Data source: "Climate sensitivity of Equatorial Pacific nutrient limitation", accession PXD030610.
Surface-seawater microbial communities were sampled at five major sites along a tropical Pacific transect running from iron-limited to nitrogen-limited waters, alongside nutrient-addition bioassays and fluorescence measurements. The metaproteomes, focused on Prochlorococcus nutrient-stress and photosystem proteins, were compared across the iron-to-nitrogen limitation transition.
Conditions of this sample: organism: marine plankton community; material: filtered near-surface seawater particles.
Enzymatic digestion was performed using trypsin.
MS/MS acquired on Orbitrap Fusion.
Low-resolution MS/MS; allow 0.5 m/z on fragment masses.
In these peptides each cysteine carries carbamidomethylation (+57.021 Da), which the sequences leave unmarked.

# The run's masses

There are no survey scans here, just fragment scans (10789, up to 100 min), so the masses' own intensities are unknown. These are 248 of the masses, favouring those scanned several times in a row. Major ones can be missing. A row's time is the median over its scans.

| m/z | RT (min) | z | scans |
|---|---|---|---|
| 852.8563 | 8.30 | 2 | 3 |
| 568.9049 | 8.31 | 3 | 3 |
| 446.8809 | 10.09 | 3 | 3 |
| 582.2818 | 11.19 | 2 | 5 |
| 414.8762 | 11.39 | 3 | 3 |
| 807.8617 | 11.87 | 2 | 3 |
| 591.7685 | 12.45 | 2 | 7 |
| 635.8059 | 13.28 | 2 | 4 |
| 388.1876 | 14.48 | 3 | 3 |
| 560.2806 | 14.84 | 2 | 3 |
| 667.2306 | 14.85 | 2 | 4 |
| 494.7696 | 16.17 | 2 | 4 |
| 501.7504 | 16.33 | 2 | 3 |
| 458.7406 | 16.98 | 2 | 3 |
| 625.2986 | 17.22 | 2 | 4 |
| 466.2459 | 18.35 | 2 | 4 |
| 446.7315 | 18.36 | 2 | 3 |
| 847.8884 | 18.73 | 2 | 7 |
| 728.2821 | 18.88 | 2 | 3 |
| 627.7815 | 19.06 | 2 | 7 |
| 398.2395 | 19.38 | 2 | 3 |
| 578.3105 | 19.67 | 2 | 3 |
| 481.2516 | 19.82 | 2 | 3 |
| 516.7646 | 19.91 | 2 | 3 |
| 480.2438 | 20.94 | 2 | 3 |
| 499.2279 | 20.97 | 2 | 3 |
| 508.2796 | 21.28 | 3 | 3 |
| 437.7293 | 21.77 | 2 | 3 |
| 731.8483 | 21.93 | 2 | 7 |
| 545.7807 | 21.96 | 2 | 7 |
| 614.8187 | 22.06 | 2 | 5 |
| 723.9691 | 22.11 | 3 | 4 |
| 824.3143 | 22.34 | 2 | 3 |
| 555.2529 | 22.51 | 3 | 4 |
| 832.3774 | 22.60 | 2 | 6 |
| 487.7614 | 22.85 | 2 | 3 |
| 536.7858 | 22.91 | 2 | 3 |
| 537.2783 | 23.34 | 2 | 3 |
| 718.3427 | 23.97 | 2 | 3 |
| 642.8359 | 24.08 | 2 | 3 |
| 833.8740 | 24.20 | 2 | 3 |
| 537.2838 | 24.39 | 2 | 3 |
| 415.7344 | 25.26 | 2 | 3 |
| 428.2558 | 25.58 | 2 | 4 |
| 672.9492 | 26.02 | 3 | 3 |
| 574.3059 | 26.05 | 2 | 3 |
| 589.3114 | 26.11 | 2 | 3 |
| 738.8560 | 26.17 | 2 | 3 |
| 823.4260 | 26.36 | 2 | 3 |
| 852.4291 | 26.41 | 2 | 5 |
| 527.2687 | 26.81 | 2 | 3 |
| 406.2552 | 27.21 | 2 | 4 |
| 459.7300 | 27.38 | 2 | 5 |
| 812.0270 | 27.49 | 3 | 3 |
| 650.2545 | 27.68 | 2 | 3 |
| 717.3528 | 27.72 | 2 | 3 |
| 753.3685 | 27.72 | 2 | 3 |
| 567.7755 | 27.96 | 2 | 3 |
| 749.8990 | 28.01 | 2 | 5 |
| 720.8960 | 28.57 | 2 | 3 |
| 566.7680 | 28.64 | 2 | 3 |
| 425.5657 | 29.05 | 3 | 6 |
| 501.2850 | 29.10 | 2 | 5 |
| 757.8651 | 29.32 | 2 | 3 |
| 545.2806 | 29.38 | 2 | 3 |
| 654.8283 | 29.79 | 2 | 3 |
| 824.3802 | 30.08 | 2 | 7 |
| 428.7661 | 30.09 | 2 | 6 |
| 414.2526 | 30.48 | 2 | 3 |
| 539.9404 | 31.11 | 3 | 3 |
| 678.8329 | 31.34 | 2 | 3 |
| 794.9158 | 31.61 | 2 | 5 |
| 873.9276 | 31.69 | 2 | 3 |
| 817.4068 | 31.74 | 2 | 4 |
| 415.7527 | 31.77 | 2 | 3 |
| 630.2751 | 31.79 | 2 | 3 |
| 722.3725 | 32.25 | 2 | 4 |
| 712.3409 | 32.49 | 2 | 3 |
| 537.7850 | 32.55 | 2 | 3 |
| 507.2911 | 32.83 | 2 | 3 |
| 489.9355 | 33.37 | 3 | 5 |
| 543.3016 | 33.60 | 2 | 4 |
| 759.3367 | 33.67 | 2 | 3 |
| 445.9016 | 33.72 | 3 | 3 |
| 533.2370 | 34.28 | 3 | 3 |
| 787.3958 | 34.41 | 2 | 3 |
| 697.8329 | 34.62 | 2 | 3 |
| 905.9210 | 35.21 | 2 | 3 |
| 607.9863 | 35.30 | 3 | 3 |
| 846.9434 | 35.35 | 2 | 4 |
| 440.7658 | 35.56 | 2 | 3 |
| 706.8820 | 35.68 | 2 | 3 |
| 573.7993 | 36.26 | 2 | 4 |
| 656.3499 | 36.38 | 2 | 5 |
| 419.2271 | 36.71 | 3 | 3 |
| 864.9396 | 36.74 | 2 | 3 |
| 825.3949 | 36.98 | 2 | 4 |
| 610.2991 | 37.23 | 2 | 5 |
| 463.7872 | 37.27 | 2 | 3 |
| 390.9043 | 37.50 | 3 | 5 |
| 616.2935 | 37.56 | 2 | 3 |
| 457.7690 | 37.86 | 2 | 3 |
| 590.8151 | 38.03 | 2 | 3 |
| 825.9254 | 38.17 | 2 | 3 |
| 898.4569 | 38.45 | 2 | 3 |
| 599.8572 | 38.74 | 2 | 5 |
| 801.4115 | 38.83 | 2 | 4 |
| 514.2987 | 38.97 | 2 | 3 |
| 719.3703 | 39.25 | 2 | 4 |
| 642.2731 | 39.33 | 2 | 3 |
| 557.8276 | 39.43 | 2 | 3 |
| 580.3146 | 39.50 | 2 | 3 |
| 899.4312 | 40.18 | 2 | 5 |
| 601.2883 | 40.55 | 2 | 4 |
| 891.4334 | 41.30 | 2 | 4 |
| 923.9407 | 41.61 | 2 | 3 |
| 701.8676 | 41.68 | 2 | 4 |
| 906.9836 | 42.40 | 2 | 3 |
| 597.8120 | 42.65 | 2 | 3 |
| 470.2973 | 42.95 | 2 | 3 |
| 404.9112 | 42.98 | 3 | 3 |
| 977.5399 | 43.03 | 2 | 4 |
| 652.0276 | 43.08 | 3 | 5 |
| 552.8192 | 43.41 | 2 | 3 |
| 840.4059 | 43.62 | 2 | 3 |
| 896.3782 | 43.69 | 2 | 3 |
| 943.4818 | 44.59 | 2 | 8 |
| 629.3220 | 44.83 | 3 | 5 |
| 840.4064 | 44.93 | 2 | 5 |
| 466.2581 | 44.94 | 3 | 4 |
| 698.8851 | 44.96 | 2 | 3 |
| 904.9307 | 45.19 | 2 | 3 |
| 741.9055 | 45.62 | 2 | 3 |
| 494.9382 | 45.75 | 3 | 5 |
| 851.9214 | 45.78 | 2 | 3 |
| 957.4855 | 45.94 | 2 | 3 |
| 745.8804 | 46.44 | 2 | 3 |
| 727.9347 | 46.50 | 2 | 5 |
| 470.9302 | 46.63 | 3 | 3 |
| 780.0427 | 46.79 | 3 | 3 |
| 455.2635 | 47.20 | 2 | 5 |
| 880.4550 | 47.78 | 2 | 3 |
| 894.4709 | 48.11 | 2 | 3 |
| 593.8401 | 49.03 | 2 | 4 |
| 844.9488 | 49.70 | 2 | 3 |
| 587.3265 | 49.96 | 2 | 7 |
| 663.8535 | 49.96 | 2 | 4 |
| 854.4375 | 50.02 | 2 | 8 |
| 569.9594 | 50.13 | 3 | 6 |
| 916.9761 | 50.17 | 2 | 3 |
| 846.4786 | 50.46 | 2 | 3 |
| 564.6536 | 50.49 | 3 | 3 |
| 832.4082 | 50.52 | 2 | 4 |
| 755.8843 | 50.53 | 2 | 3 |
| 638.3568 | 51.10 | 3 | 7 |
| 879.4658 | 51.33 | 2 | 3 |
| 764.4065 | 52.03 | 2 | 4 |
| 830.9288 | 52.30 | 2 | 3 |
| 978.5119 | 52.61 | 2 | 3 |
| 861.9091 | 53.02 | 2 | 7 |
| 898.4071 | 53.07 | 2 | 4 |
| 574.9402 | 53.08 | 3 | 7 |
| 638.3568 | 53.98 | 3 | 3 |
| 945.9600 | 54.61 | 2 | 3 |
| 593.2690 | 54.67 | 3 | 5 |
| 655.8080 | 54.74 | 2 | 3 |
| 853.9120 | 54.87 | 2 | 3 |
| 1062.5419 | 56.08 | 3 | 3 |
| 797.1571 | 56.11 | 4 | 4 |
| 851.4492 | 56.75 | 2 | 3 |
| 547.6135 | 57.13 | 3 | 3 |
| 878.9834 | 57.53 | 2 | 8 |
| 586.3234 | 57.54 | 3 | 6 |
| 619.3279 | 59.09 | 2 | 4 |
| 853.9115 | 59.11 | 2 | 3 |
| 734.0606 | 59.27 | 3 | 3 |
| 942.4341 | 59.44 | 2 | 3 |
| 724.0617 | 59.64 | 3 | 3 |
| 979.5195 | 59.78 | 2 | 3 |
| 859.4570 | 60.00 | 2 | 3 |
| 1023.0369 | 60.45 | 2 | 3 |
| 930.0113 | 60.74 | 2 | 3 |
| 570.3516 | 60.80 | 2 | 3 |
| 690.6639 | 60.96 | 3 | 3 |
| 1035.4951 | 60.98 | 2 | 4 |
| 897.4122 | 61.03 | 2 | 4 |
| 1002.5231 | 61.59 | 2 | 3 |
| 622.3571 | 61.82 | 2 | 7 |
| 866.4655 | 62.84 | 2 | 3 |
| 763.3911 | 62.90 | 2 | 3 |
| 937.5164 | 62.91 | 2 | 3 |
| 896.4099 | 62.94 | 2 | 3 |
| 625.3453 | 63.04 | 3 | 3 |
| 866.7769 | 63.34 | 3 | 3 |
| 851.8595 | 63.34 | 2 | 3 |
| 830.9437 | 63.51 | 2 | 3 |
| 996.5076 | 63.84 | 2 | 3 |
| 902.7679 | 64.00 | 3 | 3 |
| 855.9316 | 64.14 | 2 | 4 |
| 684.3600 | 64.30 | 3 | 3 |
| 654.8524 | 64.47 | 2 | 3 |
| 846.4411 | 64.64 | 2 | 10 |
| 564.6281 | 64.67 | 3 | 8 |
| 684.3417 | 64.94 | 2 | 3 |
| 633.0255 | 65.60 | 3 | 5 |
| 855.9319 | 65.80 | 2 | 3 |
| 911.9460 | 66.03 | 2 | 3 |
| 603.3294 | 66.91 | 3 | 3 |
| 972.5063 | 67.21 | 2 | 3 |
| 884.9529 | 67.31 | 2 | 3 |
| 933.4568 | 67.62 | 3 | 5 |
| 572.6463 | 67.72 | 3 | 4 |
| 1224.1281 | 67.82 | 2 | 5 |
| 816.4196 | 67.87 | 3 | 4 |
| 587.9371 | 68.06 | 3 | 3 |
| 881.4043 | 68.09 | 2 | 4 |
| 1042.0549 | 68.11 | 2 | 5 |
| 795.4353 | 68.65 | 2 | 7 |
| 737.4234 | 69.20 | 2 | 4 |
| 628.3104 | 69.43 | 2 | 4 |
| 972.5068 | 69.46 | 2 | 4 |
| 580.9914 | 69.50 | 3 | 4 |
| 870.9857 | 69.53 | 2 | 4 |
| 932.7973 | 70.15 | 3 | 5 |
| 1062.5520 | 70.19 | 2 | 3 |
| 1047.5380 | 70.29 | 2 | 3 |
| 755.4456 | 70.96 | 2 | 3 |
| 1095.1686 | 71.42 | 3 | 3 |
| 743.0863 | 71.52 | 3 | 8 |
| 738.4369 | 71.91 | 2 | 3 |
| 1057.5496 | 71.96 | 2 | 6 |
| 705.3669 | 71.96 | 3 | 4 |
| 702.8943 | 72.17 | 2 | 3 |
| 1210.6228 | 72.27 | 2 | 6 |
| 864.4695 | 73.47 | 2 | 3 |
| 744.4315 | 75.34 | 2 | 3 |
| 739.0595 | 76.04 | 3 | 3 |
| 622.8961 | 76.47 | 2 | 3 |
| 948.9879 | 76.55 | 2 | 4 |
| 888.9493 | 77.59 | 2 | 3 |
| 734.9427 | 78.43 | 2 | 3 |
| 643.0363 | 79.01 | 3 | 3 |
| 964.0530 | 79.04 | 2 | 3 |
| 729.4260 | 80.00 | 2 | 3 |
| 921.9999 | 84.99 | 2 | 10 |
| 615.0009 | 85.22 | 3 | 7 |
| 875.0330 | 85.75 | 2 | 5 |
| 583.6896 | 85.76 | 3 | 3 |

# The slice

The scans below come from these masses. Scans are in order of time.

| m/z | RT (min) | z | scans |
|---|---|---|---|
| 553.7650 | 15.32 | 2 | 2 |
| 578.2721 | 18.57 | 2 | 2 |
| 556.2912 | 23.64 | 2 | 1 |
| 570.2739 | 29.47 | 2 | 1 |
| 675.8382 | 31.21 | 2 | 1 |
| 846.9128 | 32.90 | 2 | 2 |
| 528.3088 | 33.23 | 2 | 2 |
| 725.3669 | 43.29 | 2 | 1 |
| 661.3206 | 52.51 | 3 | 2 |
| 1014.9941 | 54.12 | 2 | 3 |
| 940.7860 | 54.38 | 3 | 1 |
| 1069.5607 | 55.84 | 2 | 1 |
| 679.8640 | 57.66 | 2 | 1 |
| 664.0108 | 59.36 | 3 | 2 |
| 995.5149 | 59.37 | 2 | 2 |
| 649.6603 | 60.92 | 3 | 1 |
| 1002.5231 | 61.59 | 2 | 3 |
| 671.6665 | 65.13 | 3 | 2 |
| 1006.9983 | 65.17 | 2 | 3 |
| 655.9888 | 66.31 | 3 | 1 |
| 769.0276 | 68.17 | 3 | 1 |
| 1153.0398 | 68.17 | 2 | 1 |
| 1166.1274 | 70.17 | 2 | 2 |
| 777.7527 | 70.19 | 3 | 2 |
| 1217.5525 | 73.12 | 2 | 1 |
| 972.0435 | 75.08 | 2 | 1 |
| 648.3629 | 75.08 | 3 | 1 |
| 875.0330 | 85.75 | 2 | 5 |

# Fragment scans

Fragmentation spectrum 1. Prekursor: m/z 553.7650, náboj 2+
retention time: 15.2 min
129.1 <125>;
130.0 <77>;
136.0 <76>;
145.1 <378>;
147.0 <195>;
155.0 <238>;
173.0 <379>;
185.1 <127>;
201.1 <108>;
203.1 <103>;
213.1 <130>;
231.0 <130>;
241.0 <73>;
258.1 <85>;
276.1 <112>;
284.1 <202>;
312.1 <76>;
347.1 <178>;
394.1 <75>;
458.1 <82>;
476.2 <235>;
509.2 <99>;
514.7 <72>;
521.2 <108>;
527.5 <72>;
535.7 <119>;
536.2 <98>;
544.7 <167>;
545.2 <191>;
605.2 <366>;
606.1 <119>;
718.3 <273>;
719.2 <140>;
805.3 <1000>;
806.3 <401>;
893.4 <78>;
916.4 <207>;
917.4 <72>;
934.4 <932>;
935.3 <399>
Top hit: ATEELSAEEK
Assignment confidence: tentative, 60%
Other candidates: AETELSAEEK - speculative, 15%; other - speculative, 25%
Interpreted peaks (top candidate): 805.3 [y7], 934.4 [y8], 806.3 [y7 iso1], 935.3 [y8 iso1], 173.0 [b2], 145.1 [a2], 155.0 [b2-H2O], 476.2 [y4], 916.4 [y8-H2O], 284.1 [b3-H2O], 147.0 [y1], 544.7 [p-H2O++], 129.1 [y1-H2O], 276.1 [y2], 509.2 [y9-H2O++], 258.1 [y2-H2O], 458.1 [y4-H2O], 394.1 [y7-H2O++]

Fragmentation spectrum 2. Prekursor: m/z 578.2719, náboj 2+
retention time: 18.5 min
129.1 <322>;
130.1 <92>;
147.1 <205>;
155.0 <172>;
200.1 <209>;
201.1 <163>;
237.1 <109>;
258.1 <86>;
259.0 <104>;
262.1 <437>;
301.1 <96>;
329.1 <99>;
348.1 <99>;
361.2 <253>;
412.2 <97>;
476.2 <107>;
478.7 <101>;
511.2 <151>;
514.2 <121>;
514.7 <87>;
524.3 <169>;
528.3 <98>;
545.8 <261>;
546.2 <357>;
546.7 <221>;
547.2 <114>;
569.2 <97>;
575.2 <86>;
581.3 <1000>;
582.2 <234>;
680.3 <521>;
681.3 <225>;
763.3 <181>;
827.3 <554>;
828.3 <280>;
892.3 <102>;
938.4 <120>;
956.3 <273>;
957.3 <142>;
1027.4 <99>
Top hit: AGAEM(+15.99)VGYVDK
Assignment confidence: firm, 99%
Other candidates: none found
Interpreted peaks: 581.3 [y5], 827.3 [y7], 680.3 [y6], 262.1 [y2], 129.1 [b2], 828.3 [y7 iso1], 956.3 [y8], 361.2 [y3], 582.2 [y5 iso1], 681.3 [y6 iso1], 200.1 [b3], 147.1 [y1], 524.3 [y4], 957.3 [y8 iso1], 514.2 [y9++], 938.4 [y8-H2O], 476.2 [b5], 478.7 [y8++], 329.1 [b4], 1027.4 [y9], 569.2 [p-H2O++], 301.1 [a4], 575.2 [b6]

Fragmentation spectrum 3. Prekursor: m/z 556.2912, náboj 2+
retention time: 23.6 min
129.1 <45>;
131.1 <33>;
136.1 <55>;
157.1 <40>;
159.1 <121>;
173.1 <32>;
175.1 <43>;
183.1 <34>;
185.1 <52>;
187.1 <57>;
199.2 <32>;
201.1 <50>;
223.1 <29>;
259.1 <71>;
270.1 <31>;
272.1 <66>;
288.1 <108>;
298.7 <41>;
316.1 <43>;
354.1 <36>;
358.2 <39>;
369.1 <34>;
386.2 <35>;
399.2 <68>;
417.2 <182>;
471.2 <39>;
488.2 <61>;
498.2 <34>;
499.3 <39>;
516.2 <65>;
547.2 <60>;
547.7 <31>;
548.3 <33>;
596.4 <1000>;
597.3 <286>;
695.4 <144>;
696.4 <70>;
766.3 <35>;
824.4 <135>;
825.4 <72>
Top hit: TGEEVPINPR
Assignment confidence: firm, 99%
Other candidates: none found
Interpreted peaks: 596.4 [y5], 597.3 [y5 iso1], 417.2 [b4], 695.4 [y6], 824.4 [y7], 159.1 [b2], 288.1 [b3], 825.4 [y7 iso1], 696.4 [y6 iso1], 399.2 [b4-H2O], 272.1 [y2], 516.2 [b5], 488.2 [a5], 547.2 [p-H2O++], 175.1 [y1], 298.7 [y5++], 157.1 [y1-H2O], 499.3 [y4], 386.2 [y3], 369.1 [y3-NH3], 498.2 [b5-H2O], 131.1 [a2], 270.1 [b3-H2O]

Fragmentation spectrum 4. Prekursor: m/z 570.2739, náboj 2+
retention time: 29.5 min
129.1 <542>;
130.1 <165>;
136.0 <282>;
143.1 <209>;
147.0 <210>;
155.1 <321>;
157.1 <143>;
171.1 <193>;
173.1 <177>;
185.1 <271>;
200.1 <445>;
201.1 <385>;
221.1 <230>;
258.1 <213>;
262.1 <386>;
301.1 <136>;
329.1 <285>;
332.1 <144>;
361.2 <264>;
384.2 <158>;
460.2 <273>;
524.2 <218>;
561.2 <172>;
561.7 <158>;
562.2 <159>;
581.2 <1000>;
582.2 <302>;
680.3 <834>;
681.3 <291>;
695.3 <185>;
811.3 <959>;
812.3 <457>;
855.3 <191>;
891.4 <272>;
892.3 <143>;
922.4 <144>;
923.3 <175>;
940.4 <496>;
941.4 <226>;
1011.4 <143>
Compared with scan 2, the neutral mass is about 16.00 Da lighter. Shared peaks include that scan's b3, b4, y1, y2, y3, y4, y5 and y6. Shifted by that mass: scan 2's b5 to 460.2, y7 to 811.3, y8 to 940.4, y9 to 1011.4.
Top hit: AGAEMVGYVDK
Assignment confidence: firm, 99%
Other candidates: none found
Interpreted peaks: 581.2 [y5], 811.3 [y7], 680.3 [y6], 129.1 [b2 or y1-H2O], 940.4 [y8], 812.3 [y7 iso1], 200.1 [b3], 262.1 [y2], 582.2 [y5 iso1], 681.3 [y6 iso1], 329.1 [b4], 136.0 [Y immonium], 460.2 [b5], 361.2 [y3], 941.4 [y8 iso1], 524.2 [y4], 147.0 [y1], 923.3 [y8-NH3], 561.2 [p-H2O++], 922.4 [y8-H2O], 1011.4 [y9], 301.1 [a4]

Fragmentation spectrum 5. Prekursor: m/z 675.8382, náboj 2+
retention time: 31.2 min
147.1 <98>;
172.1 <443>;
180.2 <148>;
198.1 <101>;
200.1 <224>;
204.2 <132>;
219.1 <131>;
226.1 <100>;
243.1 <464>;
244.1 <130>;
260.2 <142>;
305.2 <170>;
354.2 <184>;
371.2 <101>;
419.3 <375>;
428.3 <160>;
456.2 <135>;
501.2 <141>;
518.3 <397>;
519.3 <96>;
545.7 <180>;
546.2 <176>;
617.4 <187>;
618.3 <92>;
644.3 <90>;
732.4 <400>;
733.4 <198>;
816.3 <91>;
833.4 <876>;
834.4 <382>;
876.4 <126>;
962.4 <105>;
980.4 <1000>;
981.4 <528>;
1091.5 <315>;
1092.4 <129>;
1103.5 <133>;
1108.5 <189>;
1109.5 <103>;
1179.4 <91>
Top hit: GNAQFTDVVNTGK
Assignment confidence: firm, 99%
Other candidates: none found
Interpreted peaks: 980.4 [y9], 833.4 [y8 or b8], 981.4 [y9 iso1], 243.1 [b3], 172.1 [b2], 732.4 [y7], 518.3 [y5], 419.3 [y4], 733.4 [y7 iso1], 1108.5 [y10], 617.4 [y6], 354.2 [b4-NH3], 305.2 [y3], 501.2 [b5-NH3 or y5-NH3], 204.2 [y2], 962.4 [y9-H2O], 1109.5 [y10 iso1], 371.2 [b4], 226.1 [b3-NH3], 147.1 [y1], 519.3 [y5 iso1], 618.3 [y6 iso1], 816.3 [b8-NH3]

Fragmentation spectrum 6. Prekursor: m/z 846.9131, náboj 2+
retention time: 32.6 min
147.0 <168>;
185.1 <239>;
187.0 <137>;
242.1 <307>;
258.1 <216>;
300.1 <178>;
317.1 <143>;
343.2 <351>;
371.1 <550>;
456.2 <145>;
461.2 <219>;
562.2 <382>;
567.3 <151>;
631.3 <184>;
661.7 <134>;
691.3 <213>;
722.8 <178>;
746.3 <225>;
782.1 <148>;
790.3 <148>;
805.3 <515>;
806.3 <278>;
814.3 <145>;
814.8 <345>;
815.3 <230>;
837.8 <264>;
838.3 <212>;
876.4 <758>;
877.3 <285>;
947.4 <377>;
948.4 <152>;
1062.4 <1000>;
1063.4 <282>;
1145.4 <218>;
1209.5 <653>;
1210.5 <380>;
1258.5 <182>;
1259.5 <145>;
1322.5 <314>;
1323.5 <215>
Top hit: LAGELM(+15.99)DAANETGSAVK
Assignment confidence: firm, 99%
Other candidates: none found
Interpreted peaks: 1062.4 [y11], 876.4 [y9], 1209.5 [y12], 371.1 [b4], 805.3 [y8], 562.2 [y6], 1210.5 [y12 iso1], 947.4 [y10], 343.2 [a4], 1322.5 [y13], 242.1 [b3], 877.3 [y9 iso1], 1063.4 [y11 iso1], 806.3 [y8 iso1], 837.8 [p-H2O++], 185.1 [b2], 746.3 [b7], 461.2 [y5], 1323.5 [y13 iso1], 691.3 [y7], 631.3 [b6], 300.1 [y3-NH3], 147.0 [y1], 948.4 [y10 iso1], 790.3 [y16++], 456.2 [a5], 317.1 [y3], 661.7 [y13++]

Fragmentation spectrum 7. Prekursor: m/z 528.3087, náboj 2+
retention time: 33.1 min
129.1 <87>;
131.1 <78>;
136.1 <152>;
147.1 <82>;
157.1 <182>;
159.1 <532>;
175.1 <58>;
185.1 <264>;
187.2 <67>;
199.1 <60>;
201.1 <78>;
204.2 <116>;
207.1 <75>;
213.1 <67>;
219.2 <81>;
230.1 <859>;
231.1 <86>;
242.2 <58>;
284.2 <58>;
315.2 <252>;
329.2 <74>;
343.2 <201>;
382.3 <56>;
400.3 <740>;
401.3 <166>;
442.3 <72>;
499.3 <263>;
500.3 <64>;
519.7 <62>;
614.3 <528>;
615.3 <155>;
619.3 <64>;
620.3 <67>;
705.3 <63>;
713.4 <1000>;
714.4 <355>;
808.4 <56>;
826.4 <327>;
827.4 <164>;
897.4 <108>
Top hit: DNLASIVPVK
Assignment confidence: good, 95%
Other candidates: none found
Interpreted peaks: 713.4 [y7 or b7], 230.1 [b2], 614.3 [b6], 826.4 [y8], 315.2 [a3], 343.2 [b3 or y3], 827.4 [y8 iso1], 615.3 [b6 iso1], 129.1 [y1-H2O], 147.1 [y1], 442.3 [y4], 213.1 [b2-NH3]

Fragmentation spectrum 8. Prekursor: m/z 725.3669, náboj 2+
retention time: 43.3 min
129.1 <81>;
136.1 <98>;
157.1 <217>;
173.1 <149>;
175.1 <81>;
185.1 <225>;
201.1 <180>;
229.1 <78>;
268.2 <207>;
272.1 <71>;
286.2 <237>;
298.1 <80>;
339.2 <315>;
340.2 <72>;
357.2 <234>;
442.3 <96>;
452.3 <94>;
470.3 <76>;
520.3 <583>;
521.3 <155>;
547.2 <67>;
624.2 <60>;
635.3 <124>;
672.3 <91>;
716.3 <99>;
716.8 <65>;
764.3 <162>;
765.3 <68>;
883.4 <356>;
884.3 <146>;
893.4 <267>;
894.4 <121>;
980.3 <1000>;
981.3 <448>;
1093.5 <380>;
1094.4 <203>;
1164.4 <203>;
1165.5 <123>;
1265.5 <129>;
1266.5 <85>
Top hit: ALTALSEEDPTFR
Assignment confidence: firm, 99%
Other candidates: none found
Interpreted peaks: 980.3 [y8], 520.3 [y4], 981.3 [y8 iso1], 1093.5 [y9], 339.2 [b4-H2O], 893.4 [y7], 286.2 [b3], 357.2 [b4], 185.1 [b2], 157.1 [a2 or y1-H2O], 268.2 [b3-H2O], 1094.4 [y9 iso1], 1164.4 [y10], 764.3 [y6], 521.3 [y4 iso1], 1265.5 [y11], 635.3 [y5], 1165.5 [y10 iso1], 894.4 [y7 iso1], 716.3 [p-H2O++], 442.3 [a5], 452.3 [b5-H2O], 1266.5 [y11 iso1], 175.1 [y1], 470.3 [b5], 765.3 [y6 iso1], 547.2 [y9++], 624.2 [y11-H2O++]

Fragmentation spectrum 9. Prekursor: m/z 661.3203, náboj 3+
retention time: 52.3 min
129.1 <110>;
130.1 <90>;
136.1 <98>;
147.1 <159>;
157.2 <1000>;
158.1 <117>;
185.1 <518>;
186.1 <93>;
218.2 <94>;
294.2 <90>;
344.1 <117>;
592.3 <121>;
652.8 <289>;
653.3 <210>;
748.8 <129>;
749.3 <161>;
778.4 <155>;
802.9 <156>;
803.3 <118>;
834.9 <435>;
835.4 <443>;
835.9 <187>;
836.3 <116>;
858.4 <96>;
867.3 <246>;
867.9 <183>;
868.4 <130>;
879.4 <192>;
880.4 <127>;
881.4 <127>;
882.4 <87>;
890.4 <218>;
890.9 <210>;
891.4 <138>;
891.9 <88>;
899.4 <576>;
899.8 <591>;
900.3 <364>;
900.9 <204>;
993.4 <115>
Top hit: ALEGDSTWESKIEELM(+15.99)K
Assignment confidence: good, 90%
Other candidates: none found
Interpreted peaks: 157.2 [a2], 899.8 [y15++], 185.1 [b2], 835.4 [y14++], 749.3 [y12++], 147.1 [y1], 778.4 [y6], 993.4 [y8], 129.1 [y1-H2O], 294.2 [y2]

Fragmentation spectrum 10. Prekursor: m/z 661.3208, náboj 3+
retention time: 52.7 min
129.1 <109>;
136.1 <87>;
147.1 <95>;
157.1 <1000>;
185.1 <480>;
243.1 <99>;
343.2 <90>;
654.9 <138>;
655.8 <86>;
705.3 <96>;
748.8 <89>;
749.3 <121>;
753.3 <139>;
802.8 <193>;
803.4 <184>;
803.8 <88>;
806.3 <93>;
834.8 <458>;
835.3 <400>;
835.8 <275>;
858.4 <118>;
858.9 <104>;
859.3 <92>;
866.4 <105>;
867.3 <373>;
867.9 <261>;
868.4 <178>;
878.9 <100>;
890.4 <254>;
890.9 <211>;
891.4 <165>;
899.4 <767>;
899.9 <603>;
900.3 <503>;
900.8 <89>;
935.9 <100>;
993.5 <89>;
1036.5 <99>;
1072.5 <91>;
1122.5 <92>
Same precursor as scan 9 and at about the same time. The peaks in common include scan 9's b2, y1, y8, y12++ and y15++.
Top hit: ALEGDSTWESKIEELM(+15.99)K
Assignment confidence: firm, 98%
Other candidates: none found
Interpreted peaks: 157.1 [a2], 899.4 [y15++], 185.1 [b2], 834.8 [y14++], 890.4 [y15-H2O++], 654.9 [y10++], 749.3 [y12++], 129.1 [y1-H2O], 705.3 [y11++], 147.1 [y1], 806.3 [y13++], 1122.5 [y9], 343.2 [a4], 993.5 [y8]

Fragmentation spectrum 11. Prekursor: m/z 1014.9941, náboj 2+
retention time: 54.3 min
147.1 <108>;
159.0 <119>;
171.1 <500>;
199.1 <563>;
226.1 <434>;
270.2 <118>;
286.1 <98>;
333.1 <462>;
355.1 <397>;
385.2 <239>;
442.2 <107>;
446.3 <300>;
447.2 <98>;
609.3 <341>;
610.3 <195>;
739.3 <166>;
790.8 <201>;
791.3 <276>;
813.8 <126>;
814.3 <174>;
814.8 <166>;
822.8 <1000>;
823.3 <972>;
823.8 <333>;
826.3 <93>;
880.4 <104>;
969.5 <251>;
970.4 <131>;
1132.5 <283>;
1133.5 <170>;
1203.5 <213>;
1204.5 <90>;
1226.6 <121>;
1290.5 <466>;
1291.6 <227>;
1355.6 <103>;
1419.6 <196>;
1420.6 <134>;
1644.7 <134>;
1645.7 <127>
Top hit: VVADPQESAYNM(+15.99)VYLWK
Assignment confidence: firm, 99%
Other candidates: none found
Interpreted peaks: 822.8 [y13++], 199.1 [b2], 171.1 [a2], 1290.5 [y10], 333.1 [y2], 609.3 [y4], 446.3 [y3], 1132.5 [y8], 969.5 [y7], 385.2 [b4], 1291.6 [y10 iso1], 1203.5 [y9], 1419.6 [y11], 610.3 [b6], 1133.5 [y8 iso1], 739.3 [b7], 1644.7 [y13], 1420.6 [b13], 970.4 [y7 iso1], 1645.7 [y13 iso1], 813.8 [y13-H2O++], 159.0 [W immonium], 270.2 [b3], 147.1 [y1], 880.4 [b9-NH3 or y14++], 447.2 [y3 iso1], 826.3 [b8], 1204.5 [y9 iso1]

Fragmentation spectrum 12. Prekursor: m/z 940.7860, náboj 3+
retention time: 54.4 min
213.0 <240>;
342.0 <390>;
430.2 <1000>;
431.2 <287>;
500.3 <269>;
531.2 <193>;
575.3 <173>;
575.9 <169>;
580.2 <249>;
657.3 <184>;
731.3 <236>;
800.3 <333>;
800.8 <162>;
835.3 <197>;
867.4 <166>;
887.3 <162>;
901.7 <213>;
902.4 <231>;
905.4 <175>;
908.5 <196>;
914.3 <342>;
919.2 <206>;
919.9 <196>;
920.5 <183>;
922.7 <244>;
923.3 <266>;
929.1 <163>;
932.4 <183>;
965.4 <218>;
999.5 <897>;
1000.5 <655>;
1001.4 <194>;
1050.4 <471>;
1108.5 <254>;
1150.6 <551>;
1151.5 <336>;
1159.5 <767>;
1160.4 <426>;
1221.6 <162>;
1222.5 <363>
Top hit: ILQGYQYVAANPDEVCPANWTPGEK
Assignment confidence: good, 90%
Other candidates: none found
Interpreted peaks: 430.2 [y4], 999.5 [y9], 1159.5 [y10], 1000.5 [y9 iso1], 1050.4 [y19-H2O++], 1160.4 [y10 iso1], 800.3 [y14++], 431.2 [y4 iso1], 500.3 [y9++], 580.2 [y10++], 902.4 [y8], 965.4 [b8], 919.9 [y17-NH3++ or y17-H2O++], 531.2 [y5], 575.3 [b5], 1221.6 [b11]

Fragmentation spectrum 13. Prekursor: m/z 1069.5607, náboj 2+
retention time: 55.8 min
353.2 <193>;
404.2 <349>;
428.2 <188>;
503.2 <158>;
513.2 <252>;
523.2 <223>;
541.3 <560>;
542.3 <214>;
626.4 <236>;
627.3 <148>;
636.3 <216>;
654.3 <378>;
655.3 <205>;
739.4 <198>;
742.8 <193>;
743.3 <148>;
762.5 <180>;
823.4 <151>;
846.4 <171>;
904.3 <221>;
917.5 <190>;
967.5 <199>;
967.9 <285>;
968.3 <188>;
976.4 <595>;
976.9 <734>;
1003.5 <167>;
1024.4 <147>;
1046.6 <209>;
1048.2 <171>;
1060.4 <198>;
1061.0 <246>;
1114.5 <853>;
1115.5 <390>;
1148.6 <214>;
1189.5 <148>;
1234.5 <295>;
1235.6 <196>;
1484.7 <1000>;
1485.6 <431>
Top hit: LIGAGELPSSVPYDASSLYAK
Assignment confidence: tentative, 60%
Other candidates: other - tentative, 40%
Interpreted peaks: 1484.7 [y14], 1114.5 [y10], 541.3 [b6], 1485.6 [y14 iso1], 1115.5 [y10 iso1], 654.3 [b7], 513.2 [a6], 626.4 [a7], 523.2 [b6-H2O], 636.3 [b7-H2O], 542.3 [b6 iso1], 655.3 [b7 iso1], 739.4 [y7], 1060.4 [p-H2O++], 742.8 [y14++], 1024.4 [b11]

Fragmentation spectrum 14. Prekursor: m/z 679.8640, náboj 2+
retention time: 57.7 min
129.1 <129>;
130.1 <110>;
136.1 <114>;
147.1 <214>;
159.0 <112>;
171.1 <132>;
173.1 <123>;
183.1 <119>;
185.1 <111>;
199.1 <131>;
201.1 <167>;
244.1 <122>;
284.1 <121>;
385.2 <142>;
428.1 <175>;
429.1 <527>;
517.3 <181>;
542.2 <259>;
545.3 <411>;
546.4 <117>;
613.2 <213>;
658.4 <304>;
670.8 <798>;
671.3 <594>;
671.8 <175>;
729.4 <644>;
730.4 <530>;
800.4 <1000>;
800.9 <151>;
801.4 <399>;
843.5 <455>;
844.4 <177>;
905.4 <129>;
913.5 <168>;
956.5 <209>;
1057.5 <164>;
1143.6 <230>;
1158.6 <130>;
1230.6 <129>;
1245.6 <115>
Top hit: QSDDLAALGELVK
Assignment confidence: firm, 99%
Other candidates: none found
Interpreted peaks: 800.4 [y8], 670.8 [p-H2O++], 729.4 [y7], 429.1 [b4-NH3], 545.3 [y5], 658.4 [y6], 542.2 [b5-NH3], 1143.6 [y11], 147.1 [y1], 613.2 [b6-NH3], 428.1 [b4-H2O], 913.5 [y9], 199.1 [b2-NH3], 129.1 [y1-H2O], 1230.6 [y12], 546.4 [y5 iso1]

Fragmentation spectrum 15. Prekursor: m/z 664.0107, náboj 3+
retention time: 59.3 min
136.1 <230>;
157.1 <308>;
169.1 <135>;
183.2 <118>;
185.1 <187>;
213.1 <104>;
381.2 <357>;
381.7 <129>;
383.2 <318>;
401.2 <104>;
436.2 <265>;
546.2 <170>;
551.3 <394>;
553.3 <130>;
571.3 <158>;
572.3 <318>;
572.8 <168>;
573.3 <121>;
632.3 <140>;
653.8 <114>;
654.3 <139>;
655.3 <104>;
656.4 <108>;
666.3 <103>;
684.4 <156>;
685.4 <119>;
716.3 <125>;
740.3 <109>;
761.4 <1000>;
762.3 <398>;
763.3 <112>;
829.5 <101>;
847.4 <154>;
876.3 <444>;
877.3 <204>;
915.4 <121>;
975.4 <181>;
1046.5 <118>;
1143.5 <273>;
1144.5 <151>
Top hit: AISELGIYPAVDPLDSSSR
Assignment confidence: firm, 99%
Other candidates: none found
Interpreted peaks: 761.4 [y7], 876.3 [y8], 762.3 [y7 iso1], 551.3 [y5], 381.2 [y7++], 383.2 [b4-H2O], 572.3 [y11++], 157.1 [a2 or y1-H2O], 1143.5 [y11], 436.2 [y4], 136.1 [Y immonium], 877.3 [y8 iso1], 185.1 [b2], 975.4 [y9], 571.3 [b6], 684.4 [b7], 847.4 [b8], 1144.5 [y11 iso1], 654.3 [y12++], 553.3 [b6-H2O], 1046.5 [y10], 656.4 [a7], 401.2 [b4], 666.3 [b7-H2O], 829.5 [b8-H2O]

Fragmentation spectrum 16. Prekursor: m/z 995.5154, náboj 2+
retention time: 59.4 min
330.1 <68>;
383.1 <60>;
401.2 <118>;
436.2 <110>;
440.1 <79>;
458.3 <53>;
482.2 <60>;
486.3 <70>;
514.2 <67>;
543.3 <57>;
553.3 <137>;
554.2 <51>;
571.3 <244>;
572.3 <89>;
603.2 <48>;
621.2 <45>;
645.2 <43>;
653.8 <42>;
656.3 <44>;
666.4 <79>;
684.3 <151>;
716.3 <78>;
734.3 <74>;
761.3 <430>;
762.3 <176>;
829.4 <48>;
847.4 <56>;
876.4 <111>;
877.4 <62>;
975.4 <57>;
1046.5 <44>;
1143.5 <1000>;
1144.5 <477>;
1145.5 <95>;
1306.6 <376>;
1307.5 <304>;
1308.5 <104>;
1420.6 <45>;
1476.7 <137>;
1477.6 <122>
The same neutral mass as scan 15, in a different charge state and at about the same time. Shared peaks include scan 15's b7, b8, y4, y7, y8, y9, y10 and y11.
Top hit: AISELGIYPAVDPLDSSSR
Assignment confidence: firm, 99%
Other candidates: none found
Interpreted peaks: 1143.5 [y11], 1144.5 [y11 iso1], 761.3 [y7], 1306.6 [y12], 1307.5 [y12 iso1], 571.3 [b6], 762.3 [y7 iso1], 684.3 [b7], 553.3 [b6-H2O], 1476.7 [y14], 1477.6 [y14 iso1], 401.2 [b4], 876.4 [y8], 436.2 [y4], 666.4 [b7-H2O], 486.3 [a5], 514.2 [b5], 877.4 [y8 iso1], 383.1 [b4-H2O], 543.3 [a6], 975.4 [y9], 847.4 [b8], 829.4 [b8-H2O], 1046.5 [y10], 656.3 [a7], 653.8 [y12++]

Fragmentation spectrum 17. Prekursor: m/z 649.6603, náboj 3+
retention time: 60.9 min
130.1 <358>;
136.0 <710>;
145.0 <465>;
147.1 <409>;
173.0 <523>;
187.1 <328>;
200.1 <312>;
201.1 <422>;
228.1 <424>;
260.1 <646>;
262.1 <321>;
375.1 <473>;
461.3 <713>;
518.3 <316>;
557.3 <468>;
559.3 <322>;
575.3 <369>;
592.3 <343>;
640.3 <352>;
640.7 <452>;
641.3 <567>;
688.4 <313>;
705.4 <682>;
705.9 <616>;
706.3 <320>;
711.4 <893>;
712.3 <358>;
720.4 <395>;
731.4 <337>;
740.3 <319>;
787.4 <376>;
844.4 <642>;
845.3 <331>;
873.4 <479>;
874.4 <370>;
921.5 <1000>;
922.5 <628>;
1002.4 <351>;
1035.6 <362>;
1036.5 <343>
Top hit: SGDDYLNFNPLHLNSIK
Assignment confidence: firm, 99%
Other candidates: none found
Interpreted peaks: 921.5 [y8], 711.4 [y6], 461.3 [y4 or y8++], 136.0 [Y immonium], 705.4 [y12++], 260.1 [b3 or y2], 844.4 [b15++ or y14++], 922.5 [y8 iso1], 375.1 [b4], 145.0 [b2], 147.1 [y1], 787.4 [y13++], 1035.6 [y9], 712.3 [y6 iso1], 592.3 [y10++], 518.3 [y9++]

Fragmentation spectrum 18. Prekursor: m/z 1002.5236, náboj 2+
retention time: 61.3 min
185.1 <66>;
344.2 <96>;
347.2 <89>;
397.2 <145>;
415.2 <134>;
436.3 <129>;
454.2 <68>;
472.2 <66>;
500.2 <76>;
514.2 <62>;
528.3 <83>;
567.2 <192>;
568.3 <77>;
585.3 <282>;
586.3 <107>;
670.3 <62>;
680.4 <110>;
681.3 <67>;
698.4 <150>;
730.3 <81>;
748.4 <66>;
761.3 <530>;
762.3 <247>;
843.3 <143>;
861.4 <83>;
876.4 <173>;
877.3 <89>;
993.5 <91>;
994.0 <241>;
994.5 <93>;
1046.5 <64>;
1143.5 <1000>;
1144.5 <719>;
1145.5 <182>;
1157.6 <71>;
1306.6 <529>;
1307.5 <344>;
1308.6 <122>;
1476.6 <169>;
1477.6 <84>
Against scan 16, the neutral mass is about 14.02 Da heavier. Recurring here: that scan's y4, y7, y8, y10, y11, y12 and y14. Moved by the same mass: that scan's b4 to 415.2, b5 to 528.3, b6 to 585.3, b7 to 698.4, b8 to 861.4.
Top hit: AISE(+14.02)LGIYPAVDPLDSSSR
Assignment confidence: good, 85%
Other candidates: other - speculative, 15%
Interpreted peaks: 1143.5 [y11], 1144.5 [y11 iso1], 761.3 [y7], 1306.6 [y12], 1307.5 [y12 iso1], 585.3 [b6], 762.3 [y7 iso1], 567.2 [b6-H2O], 876.4 [y8], 1476.6 [y14], 698.4 [b7], 397.2 [b4-H2O], 843.3 [b8-H2O], 415.2 [b4], 436.3 [y4], 680.4 [b7-H2O], 586.3 [b6 iso1], 994.5 [p-NH3++], 993.5 [p-H2O++], 877.3 [y8 iso1], 1477.6 [y14 iso1], 861.4 [b8], 528.3 [b5], 568.3 [b6-H2O iso1], 500.2 [a5], 185.1 [b2], 1046.5 [y10], 670.3 [a7]

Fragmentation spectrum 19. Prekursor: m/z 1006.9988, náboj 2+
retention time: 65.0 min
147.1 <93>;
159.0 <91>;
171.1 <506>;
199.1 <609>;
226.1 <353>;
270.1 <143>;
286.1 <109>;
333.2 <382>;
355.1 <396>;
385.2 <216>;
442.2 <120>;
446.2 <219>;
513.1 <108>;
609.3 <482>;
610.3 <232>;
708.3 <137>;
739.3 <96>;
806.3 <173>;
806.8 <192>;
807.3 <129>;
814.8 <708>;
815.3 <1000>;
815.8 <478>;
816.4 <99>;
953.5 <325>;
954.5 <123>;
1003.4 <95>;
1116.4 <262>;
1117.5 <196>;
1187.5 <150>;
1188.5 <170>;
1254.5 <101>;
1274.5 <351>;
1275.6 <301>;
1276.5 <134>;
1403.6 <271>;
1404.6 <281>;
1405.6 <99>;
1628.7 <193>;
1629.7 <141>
Against scan 11, the neutral mass is about 15.99 Da lighter. Shared peaks include scan 11's b3, b4, b6, b7, y1, y2, y3 and y4. Shifted by that mass: scan 11's b13 to 1404.6, y7 to 953.5, y8 to 1116.4, y9 to 1187.5, y10 to 1274.5.
Top hit: VVADPQESAYNMVYLWK
Assignment confidence: firm, 99%
Other candidates: none found
Interpreted peaks: 815.3 [y13++], 199.1 [b2], 171.1 [a2], 609.3 [y4], 333.2 [y2], 1274.5 [y10], 953.5 [y7], 1275.6 [y10 iso1], 1404.6 [b13], 1403.6 [y11], 1116.4 [y8], 610.3 [b6], 446.2 [y3], 385.2 [b4], 1117.5 [y8 iso1], 1628.7 [y13], 1187.5 [y9], 270.1 [b3], 1629.7 [y13 iso1], 708.3 [y5], 954.5 [y7 iso1], 1405.6 [b13 iso1], 739.3 [b7], 147.1 [y1], 159.0 [W immonium]

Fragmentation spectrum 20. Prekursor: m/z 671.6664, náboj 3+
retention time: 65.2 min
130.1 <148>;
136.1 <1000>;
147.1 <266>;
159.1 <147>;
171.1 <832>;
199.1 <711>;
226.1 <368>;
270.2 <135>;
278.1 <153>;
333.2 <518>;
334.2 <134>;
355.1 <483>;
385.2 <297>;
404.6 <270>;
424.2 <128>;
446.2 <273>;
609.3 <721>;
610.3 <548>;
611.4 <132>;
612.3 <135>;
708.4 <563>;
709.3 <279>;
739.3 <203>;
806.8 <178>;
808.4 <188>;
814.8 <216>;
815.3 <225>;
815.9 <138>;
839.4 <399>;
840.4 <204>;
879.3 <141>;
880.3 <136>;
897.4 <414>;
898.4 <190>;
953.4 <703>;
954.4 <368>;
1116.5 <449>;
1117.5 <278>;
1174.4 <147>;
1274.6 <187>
The same neutral mass as scan 19, at another charge and at about the same time. The peaks in common include scan 19's y2, y3, y4, y5, y7, y8, y10 and y13++.
Top hit: VVADPQESAYNMVYLWK
Assignment confidence: firm, 99%
Other candidates: none found
Interpreted peaks: 136.1 [Y immonium], 171.1 [a2], 609.3 [y4], 199.1 [b2], 953.4 [y7], 708.4 [y5], 333.2 [y2], 355.1 [y5++], 1116.5 [y8], 897.4 [b9], 839.4 [y6], 954.4 [y7 iso1], 385.2 [b4], 709.3 [y5 iso1], 1117.5 [y8 iso1], 446.2 [y3], 404.6 [b8-H2O++], 147.1 [y1], 815.3 [y13++], 840.4 [y6 iso1], 739.3 [b7], 898.4 [b9 iso1], 808.4 [b8-H2O], 1274.6 [y10], 130.1 [y1-NH3], 1174.4 [b11], 159.1 [W immonium], 879.3 [b9-H2O], 270.2 [b3]

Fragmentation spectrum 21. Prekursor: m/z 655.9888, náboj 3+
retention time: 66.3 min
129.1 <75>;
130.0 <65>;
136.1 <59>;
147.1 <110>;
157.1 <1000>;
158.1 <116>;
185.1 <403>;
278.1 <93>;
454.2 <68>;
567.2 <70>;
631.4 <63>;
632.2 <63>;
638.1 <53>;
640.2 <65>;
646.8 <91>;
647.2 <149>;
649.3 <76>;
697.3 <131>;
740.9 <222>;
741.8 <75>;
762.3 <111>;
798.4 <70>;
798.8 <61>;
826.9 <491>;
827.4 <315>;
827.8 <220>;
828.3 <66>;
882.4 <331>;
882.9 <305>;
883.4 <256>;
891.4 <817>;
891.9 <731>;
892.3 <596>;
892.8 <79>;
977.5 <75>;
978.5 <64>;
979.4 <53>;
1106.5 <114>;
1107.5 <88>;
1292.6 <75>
Against scan 9, this peptide measures about 15.99 Da lighter. Shared peaks include that scan's b2 and y1. Moved by the same mass, divided by the ion's charge: scan 9's y2 to 278.1, y6 to 762.3, y8 to 977.5, y12++ to 740.9, y15++ to 891.4.
Top hit: ALEGDSTWESKIEELMK
Assignment confidence: firm, 99%
Other candidates: none found
Interpreted peaks: 157.1 [a2], 891.4 [y15++], 826.9 [y14++], 185.1 [b2], 882.4 [y15-H2O++], 740.9 [y12++], 647.2 [y10++], 697.3 [y11++], 1106.5 [y9], 762.3 [y6], 147.1 [y1], 278.1 [y2], 1107.5 [y9 iso1], 649.3 [y5], 977.5 [y8], 1292.6 [y10], 129.1 [y1-H2O], 798.4 [y13++], 631.4 [y5-H2O]

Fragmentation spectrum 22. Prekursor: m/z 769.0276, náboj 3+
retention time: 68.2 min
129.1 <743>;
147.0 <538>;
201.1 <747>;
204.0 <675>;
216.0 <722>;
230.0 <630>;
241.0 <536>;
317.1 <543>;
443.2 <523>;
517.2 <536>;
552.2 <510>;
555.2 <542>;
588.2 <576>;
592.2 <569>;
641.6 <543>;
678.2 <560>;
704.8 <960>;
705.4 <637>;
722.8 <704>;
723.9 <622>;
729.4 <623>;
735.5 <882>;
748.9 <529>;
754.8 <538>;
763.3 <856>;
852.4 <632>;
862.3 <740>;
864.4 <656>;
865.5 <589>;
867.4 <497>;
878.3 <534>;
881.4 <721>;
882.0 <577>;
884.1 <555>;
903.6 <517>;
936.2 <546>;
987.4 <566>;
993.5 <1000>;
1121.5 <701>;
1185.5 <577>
Top hit: TNTDFDNAGFTQEEFASLLGK
Assignment confidence: firm, 99%
Other candidates: none found
Interpreted peaks: 993.5 [y9], 735.5 [y7], 763.3 [p-H2O+++], 862.3 [b8-NH3], 216.0 [b2], 1121.5 [y10], 204.0 [y2], 864.4 [y8], 588.2 [y6], 936.2 [b9], 317.1 [y3], 147.0 [y1], 517.2 [y5]

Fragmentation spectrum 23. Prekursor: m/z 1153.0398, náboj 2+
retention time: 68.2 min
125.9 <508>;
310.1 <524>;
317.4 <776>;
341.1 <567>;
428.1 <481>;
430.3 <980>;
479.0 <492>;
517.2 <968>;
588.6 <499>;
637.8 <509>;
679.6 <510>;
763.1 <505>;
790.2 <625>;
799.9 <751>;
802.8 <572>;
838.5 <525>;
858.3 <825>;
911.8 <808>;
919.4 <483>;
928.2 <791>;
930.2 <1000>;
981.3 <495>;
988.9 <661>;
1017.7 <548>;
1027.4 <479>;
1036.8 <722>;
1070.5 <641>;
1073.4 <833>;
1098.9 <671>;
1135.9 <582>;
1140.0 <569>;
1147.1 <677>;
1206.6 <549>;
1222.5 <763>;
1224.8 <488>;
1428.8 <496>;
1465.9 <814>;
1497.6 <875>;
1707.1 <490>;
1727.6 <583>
Top hit: TNTDFDNAGFTQEEFASLLGK
Assignment confidence: good, 90%
Other candidates: none found
Interpreted peaks: 430.3 [y4], 517.2 [y5], 1497.6 [y14], 317.4 [y3 or b3], 1222.5 [y11], 790.2 [b7-H2O], 919.4 [b9-NH3]

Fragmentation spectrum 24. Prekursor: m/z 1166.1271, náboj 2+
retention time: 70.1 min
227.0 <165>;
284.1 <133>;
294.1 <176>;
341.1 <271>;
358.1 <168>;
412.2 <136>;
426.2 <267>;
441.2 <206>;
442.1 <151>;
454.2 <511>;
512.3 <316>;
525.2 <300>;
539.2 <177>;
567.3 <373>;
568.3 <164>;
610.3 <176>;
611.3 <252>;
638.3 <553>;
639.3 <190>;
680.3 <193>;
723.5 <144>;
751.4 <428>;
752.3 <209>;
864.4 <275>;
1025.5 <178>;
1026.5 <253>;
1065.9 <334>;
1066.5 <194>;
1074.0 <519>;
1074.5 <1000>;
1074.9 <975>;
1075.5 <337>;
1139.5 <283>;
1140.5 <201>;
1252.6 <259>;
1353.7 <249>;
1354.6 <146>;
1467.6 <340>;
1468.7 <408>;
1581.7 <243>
Top hit: ALPEGGIIINTLNGDQNVAFFK
Assignment confidence: firm, 99%
Other candidates: none found
Interpreted peaks: 1074.5 [y20++], 638.3 [b7], 751.4 [b8], 1467.6 [y13], 512.3 [y4], 525.2 [b6], 1139.5 [y10], 864.4 [b9], 1252.6 [y11], 611.3 [y5], 1353.7 [y12], 752.3 [b8 iso1], 441.2 [y3], 1140.5 [y10 iso1], 639.3 [b7 iso1], 1025.5 [y9], 610.3 [a7], 294.1 [y2], 1354.6 [y12 iso1], 723.5 [a8]

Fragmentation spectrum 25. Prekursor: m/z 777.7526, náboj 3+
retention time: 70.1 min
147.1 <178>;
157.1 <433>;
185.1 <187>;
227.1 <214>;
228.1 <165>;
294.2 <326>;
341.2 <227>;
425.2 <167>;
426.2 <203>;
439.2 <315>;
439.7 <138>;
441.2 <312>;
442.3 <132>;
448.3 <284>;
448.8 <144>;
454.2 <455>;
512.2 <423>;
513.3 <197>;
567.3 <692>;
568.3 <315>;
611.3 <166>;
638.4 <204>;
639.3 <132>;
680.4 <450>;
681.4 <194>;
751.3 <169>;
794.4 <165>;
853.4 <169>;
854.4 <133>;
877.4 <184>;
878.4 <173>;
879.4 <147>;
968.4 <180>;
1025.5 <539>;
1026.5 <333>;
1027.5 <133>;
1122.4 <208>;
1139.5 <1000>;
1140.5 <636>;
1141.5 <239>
Same neutral mass as scan 24, at another charge and at about the same time. Recurring here: that scan's b7, b8, y2, y3, y4, y5, y9 and y10.
Top hit: ALPEGGIIINTLNGDQNVAFFK
Assignment confidence: firm, 99%
Other candidates: none found
Interpreted peaks: 1139.5 [y10], 1140.5 [y10 iso1], 1025.5 [y9], 157.1 [a2], 512.2 [y4], 1026.5 [y9 iso1], 294.2 [y2], 441.2 [y3], 1122.4 [y10-NH3], 638.4 [b7], 513.3 [y4 iso1], 185.1 [b2], 968.4 [y8], 147.1 [y1], 853.4 [y7], 751.3 [b8], 611.3 [y5]

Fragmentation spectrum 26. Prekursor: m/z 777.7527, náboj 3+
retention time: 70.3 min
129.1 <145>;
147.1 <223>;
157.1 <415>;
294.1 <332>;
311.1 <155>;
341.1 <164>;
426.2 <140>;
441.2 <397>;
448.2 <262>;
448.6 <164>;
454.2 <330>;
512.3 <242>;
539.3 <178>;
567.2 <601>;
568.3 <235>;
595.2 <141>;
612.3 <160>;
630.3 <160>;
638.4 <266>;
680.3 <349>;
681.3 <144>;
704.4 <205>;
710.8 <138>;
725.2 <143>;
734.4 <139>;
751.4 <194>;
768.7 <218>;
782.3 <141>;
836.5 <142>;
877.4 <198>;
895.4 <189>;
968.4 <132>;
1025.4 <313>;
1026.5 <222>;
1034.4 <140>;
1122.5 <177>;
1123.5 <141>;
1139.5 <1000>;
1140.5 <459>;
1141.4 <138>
Same precursor as scan 25 and at about the same time. Shared peaks include that scan's b7, b8, y1, y2, y3, y4, y8 and y10.
Top hit: ALPEGGIIINTLNGDQNVAFFK
Assignment confidence: firm, 99%
Other candidates: none found
Interpreted peaks: 1139.5 [y10], 1140.5 [y10 iso1], 157.1 [a2], 441.2 [y3], 294.1 [y2], 1025.4 [y9 or y19++], 638.4 [b7], 512.3 [y4], 147.1 [y1], 751.4 [b8], 895.4 [y16-NH3++ or y16-H2O++], 1122.5 [y10-NH3], 129.1 [y1-H2O], 725.2 [y6 or y13-H2O++], 836.5 [a9 or y7-NH3], 1123.5 [y10-NH3 iso1], 734.4 [y13++], 968.4 [y8]

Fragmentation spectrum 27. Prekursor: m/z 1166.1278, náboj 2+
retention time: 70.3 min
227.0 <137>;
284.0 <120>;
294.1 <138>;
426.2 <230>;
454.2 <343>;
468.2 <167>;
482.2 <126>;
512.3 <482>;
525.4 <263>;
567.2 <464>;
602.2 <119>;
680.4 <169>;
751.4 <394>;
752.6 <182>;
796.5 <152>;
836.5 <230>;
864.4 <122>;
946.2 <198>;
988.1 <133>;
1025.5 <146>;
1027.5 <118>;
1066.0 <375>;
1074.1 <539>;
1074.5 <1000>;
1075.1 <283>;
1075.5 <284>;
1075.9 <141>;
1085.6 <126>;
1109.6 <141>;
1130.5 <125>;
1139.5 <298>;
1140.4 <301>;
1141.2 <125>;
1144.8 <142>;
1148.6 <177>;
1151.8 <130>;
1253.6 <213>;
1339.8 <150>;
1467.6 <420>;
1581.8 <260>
Same precursor as scan 24 and at about the same time. Shared peaks include that scan's b8, b9, y2, y4, y9, y10, y13 and y20++.
Top hit: ALPEGGIIINTLNGDQNVAFFK
Assignment confidence: good, 90%
Other candidates: none found
Interpreted peaks: 1074.5 [y20++], 512.3 [y4], 1467.6 [y13], 751.4 [b8], 1139.5 [y10], 525.4 [b6], 836.5 [a9 or y7-NH3], 468.2 [b5], 1025.5 [y9], 294.1 [y2], 1130.5 [y21++], 864.4 [b9]

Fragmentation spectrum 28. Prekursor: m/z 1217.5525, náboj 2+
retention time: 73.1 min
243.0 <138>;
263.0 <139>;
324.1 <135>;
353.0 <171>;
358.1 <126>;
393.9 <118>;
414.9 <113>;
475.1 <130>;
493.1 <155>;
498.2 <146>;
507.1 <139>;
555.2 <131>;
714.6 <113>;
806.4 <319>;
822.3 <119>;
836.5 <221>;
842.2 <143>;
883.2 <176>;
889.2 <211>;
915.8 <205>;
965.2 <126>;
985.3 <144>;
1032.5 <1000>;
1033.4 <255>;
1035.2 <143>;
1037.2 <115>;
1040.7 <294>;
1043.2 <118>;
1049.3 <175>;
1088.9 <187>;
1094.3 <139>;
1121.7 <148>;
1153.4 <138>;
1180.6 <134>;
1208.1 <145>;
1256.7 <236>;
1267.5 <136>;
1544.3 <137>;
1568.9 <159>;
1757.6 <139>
Top hit: unassigned

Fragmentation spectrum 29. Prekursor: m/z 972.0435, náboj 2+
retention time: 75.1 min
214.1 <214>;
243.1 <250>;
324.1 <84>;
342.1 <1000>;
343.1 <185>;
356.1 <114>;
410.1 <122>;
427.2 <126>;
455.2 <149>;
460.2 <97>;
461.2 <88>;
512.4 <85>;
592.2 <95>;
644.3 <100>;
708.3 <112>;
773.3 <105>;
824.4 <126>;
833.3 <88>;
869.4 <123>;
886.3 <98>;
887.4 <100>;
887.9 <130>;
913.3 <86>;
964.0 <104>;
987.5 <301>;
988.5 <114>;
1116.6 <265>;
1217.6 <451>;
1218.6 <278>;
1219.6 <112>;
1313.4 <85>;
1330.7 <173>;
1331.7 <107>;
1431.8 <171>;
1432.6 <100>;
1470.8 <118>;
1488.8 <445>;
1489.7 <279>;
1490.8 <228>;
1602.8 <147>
Top hit: VNQIGTLTETLEAIELAK
Assignment confidence: firm, 99%
Other candidates: none found
Interpreted peaks: 342.1 [b3], 1217.6 [y11], 1488.8 [y14], 987.5 [y9], 1489.7 [y14 iso1], 1218.6 [y11 iso1], 1116.6 [y10], 214.1 [b2], 1330.7 [y12], 1431.8 [y13], 455.2 [b4], 427.2 [a4], 869.4 [y8-NH3], 1470.8 [y14-H2O], 988.5 [y9 iso1], 708.3 [b7-H2O], 1331.7 [y12 iso1], 773.3 [y7], 964.0 [p-NH3++], 1432.6 [y13 iso1], 644.3 [y6], 460.2 [y4], 512.4 [b5], 324.1 [b3-H2O]

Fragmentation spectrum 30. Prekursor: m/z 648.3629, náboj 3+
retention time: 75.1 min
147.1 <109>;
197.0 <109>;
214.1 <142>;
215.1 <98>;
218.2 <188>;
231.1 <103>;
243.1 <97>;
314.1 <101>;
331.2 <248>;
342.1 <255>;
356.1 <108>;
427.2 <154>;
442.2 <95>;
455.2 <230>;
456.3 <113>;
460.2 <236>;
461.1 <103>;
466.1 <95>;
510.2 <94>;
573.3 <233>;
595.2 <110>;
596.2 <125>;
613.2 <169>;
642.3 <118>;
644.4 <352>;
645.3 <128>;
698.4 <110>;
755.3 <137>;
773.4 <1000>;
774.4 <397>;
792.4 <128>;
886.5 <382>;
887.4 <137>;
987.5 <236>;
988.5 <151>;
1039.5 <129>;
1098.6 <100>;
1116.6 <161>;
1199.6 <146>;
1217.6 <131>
Same neutral mass as scan 29, in a different charge state and at about the same time. Shared peaks include scan 29's b3, b4, y4, y6, y7, y9, y10 and y11.
Top hit: VNQIGTLTETLEAIELAK
Assignment confidence: firm, 99%
Other candidates: none found
Interpreted peaks: 773.4 [y7], 774.4 [y7 iso1], 886.5 [y8], 644.4 [y6], 342.1 [b3], 331.2 [y3], 987.5 [y9], 460.2 [y4], 573.3 [y5], 455.2 [b4], 218.2 [y2], 613.2 [b6], 1116.6 [y10], 427.2 [a4], 988.5 [y9 iso1], 1199.6 [y11-H2O], 214.1 [b2], 887.4 [y8 iso1], 755.3 [y7-H2O], 1217.6 [y11], 1039.5 [b10-H2O], 792.4 [y15-H2O++], 645.3 [y6 iso1], 596.2 [b6-NH3], 698.4 [a7], 147.1 [y1], 197.0 [b2-NH3], 314.1 [a3], 1098.6 [y10-H2O], 442.2 [y4-H2O]

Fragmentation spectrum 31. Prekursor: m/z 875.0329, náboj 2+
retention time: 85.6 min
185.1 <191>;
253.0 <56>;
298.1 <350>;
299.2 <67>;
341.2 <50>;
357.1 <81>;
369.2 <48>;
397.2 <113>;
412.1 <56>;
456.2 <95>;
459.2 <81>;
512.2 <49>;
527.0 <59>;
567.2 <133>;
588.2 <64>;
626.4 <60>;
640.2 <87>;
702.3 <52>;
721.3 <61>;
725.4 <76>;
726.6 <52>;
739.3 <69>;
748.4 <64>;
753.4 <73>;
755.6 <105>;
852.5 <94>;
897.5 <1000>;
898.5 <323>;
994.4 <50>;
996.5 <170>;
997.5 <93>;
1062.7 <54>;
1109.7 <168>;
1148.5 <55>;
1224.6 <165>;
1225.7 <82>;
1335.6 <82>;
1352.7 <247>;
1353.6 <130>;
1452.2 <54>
Top hit: IALVQDLVPVLEQIAK
Assignment confidence: firm, 99%
Other candidates: none found
Interpreted peaks: 897.5 [y8], 298.1 [b3], 898.5 [y8 iso1], 1352.7 [y12], 185.1 [b2], 996.5 [y9], 1109.7 [y10], 1224.6 [y11], 1353.6 [y12 iso1], 397.2 [b4], 852.5 [b8], 997.5 [y9 iso1], 640.2 [b6], 1225.7 [y11 iso1], 1335.6 [y12-NH3], 459.2 [y4], 725.4 [a7], 753.4 [b7], 588.2 [y5], 369.2 [a4]

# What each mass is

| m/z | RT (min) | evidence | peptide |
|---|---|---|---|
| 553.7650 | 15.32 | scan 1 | ATEELSAEEK (uncertain) |
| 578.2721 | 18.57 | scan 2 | AGAEM(+15.99)VGYVDK |
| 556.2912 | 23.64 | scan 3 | TGEEVPINPR |
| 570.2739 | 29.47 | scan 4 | AGAEMVGYVDK |
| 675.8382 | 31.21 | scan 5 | GNAQFTDVVNTGK |
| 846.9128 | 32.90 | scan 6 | LAGELM(+15.99)DAANETGSAVK |
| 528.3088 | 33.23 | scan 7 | DNLASIVPVK |
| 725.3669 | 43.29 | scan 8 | ALTALSEEDPTFR |
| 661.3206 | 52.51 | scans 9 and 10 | ALEGDSTWESKIEELM(+15.99)K |
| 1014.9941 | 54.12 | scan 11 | VVADPQESAYNM(+15.99)VYLWK |
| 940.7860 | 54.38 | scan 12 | ILQGYQYVAANPDEVCPANWTPGEK |
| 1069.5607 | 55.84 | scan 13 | LIGAGELPSSVPYDASSLYAK (uncertain) |
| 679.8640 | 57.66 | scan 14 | QSDDLAALGELVK |
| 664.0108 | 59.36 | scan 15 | AISELGIYPAVDPLDSSSR |
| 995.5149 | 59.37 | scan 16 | AISELGIYPAVDPLDSSSR |
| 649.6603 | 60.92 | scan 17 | SGDDYLNFNPLHLNSIK |
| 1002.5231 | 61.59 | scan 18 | AISE(+14.02)LGIYPAVDPLDSSSR |
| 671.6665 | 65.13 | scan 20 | VVADPQESAYNMVYLWK |
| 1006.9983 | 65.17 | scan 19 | VVADPQESAYNMVYLWK |
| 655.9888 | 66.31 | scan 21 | ALEGDSTWESKIEELMK |
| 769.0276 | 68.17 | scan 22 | TNTDFDNAGFTQEEFASLLGK |
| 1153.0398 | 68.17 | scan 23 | TNTDFDNAGFTQEEFASLLGK |
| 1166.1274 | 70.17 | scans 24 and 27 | ALPEGGIIINTLNGDQNVAFFK |
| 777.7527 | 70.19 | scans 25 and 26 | ALPEGGIIINTLNGDQNVAFFK |
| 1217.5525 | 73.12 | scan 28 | unknown |
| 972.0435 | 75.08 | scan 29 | VNQIGTLTETLEAIELAK |
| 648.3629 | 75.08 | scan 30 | VNQIGTLTETLEAIELAK |
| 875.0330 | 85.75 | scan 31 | IALVQDLVPVLEQIAK |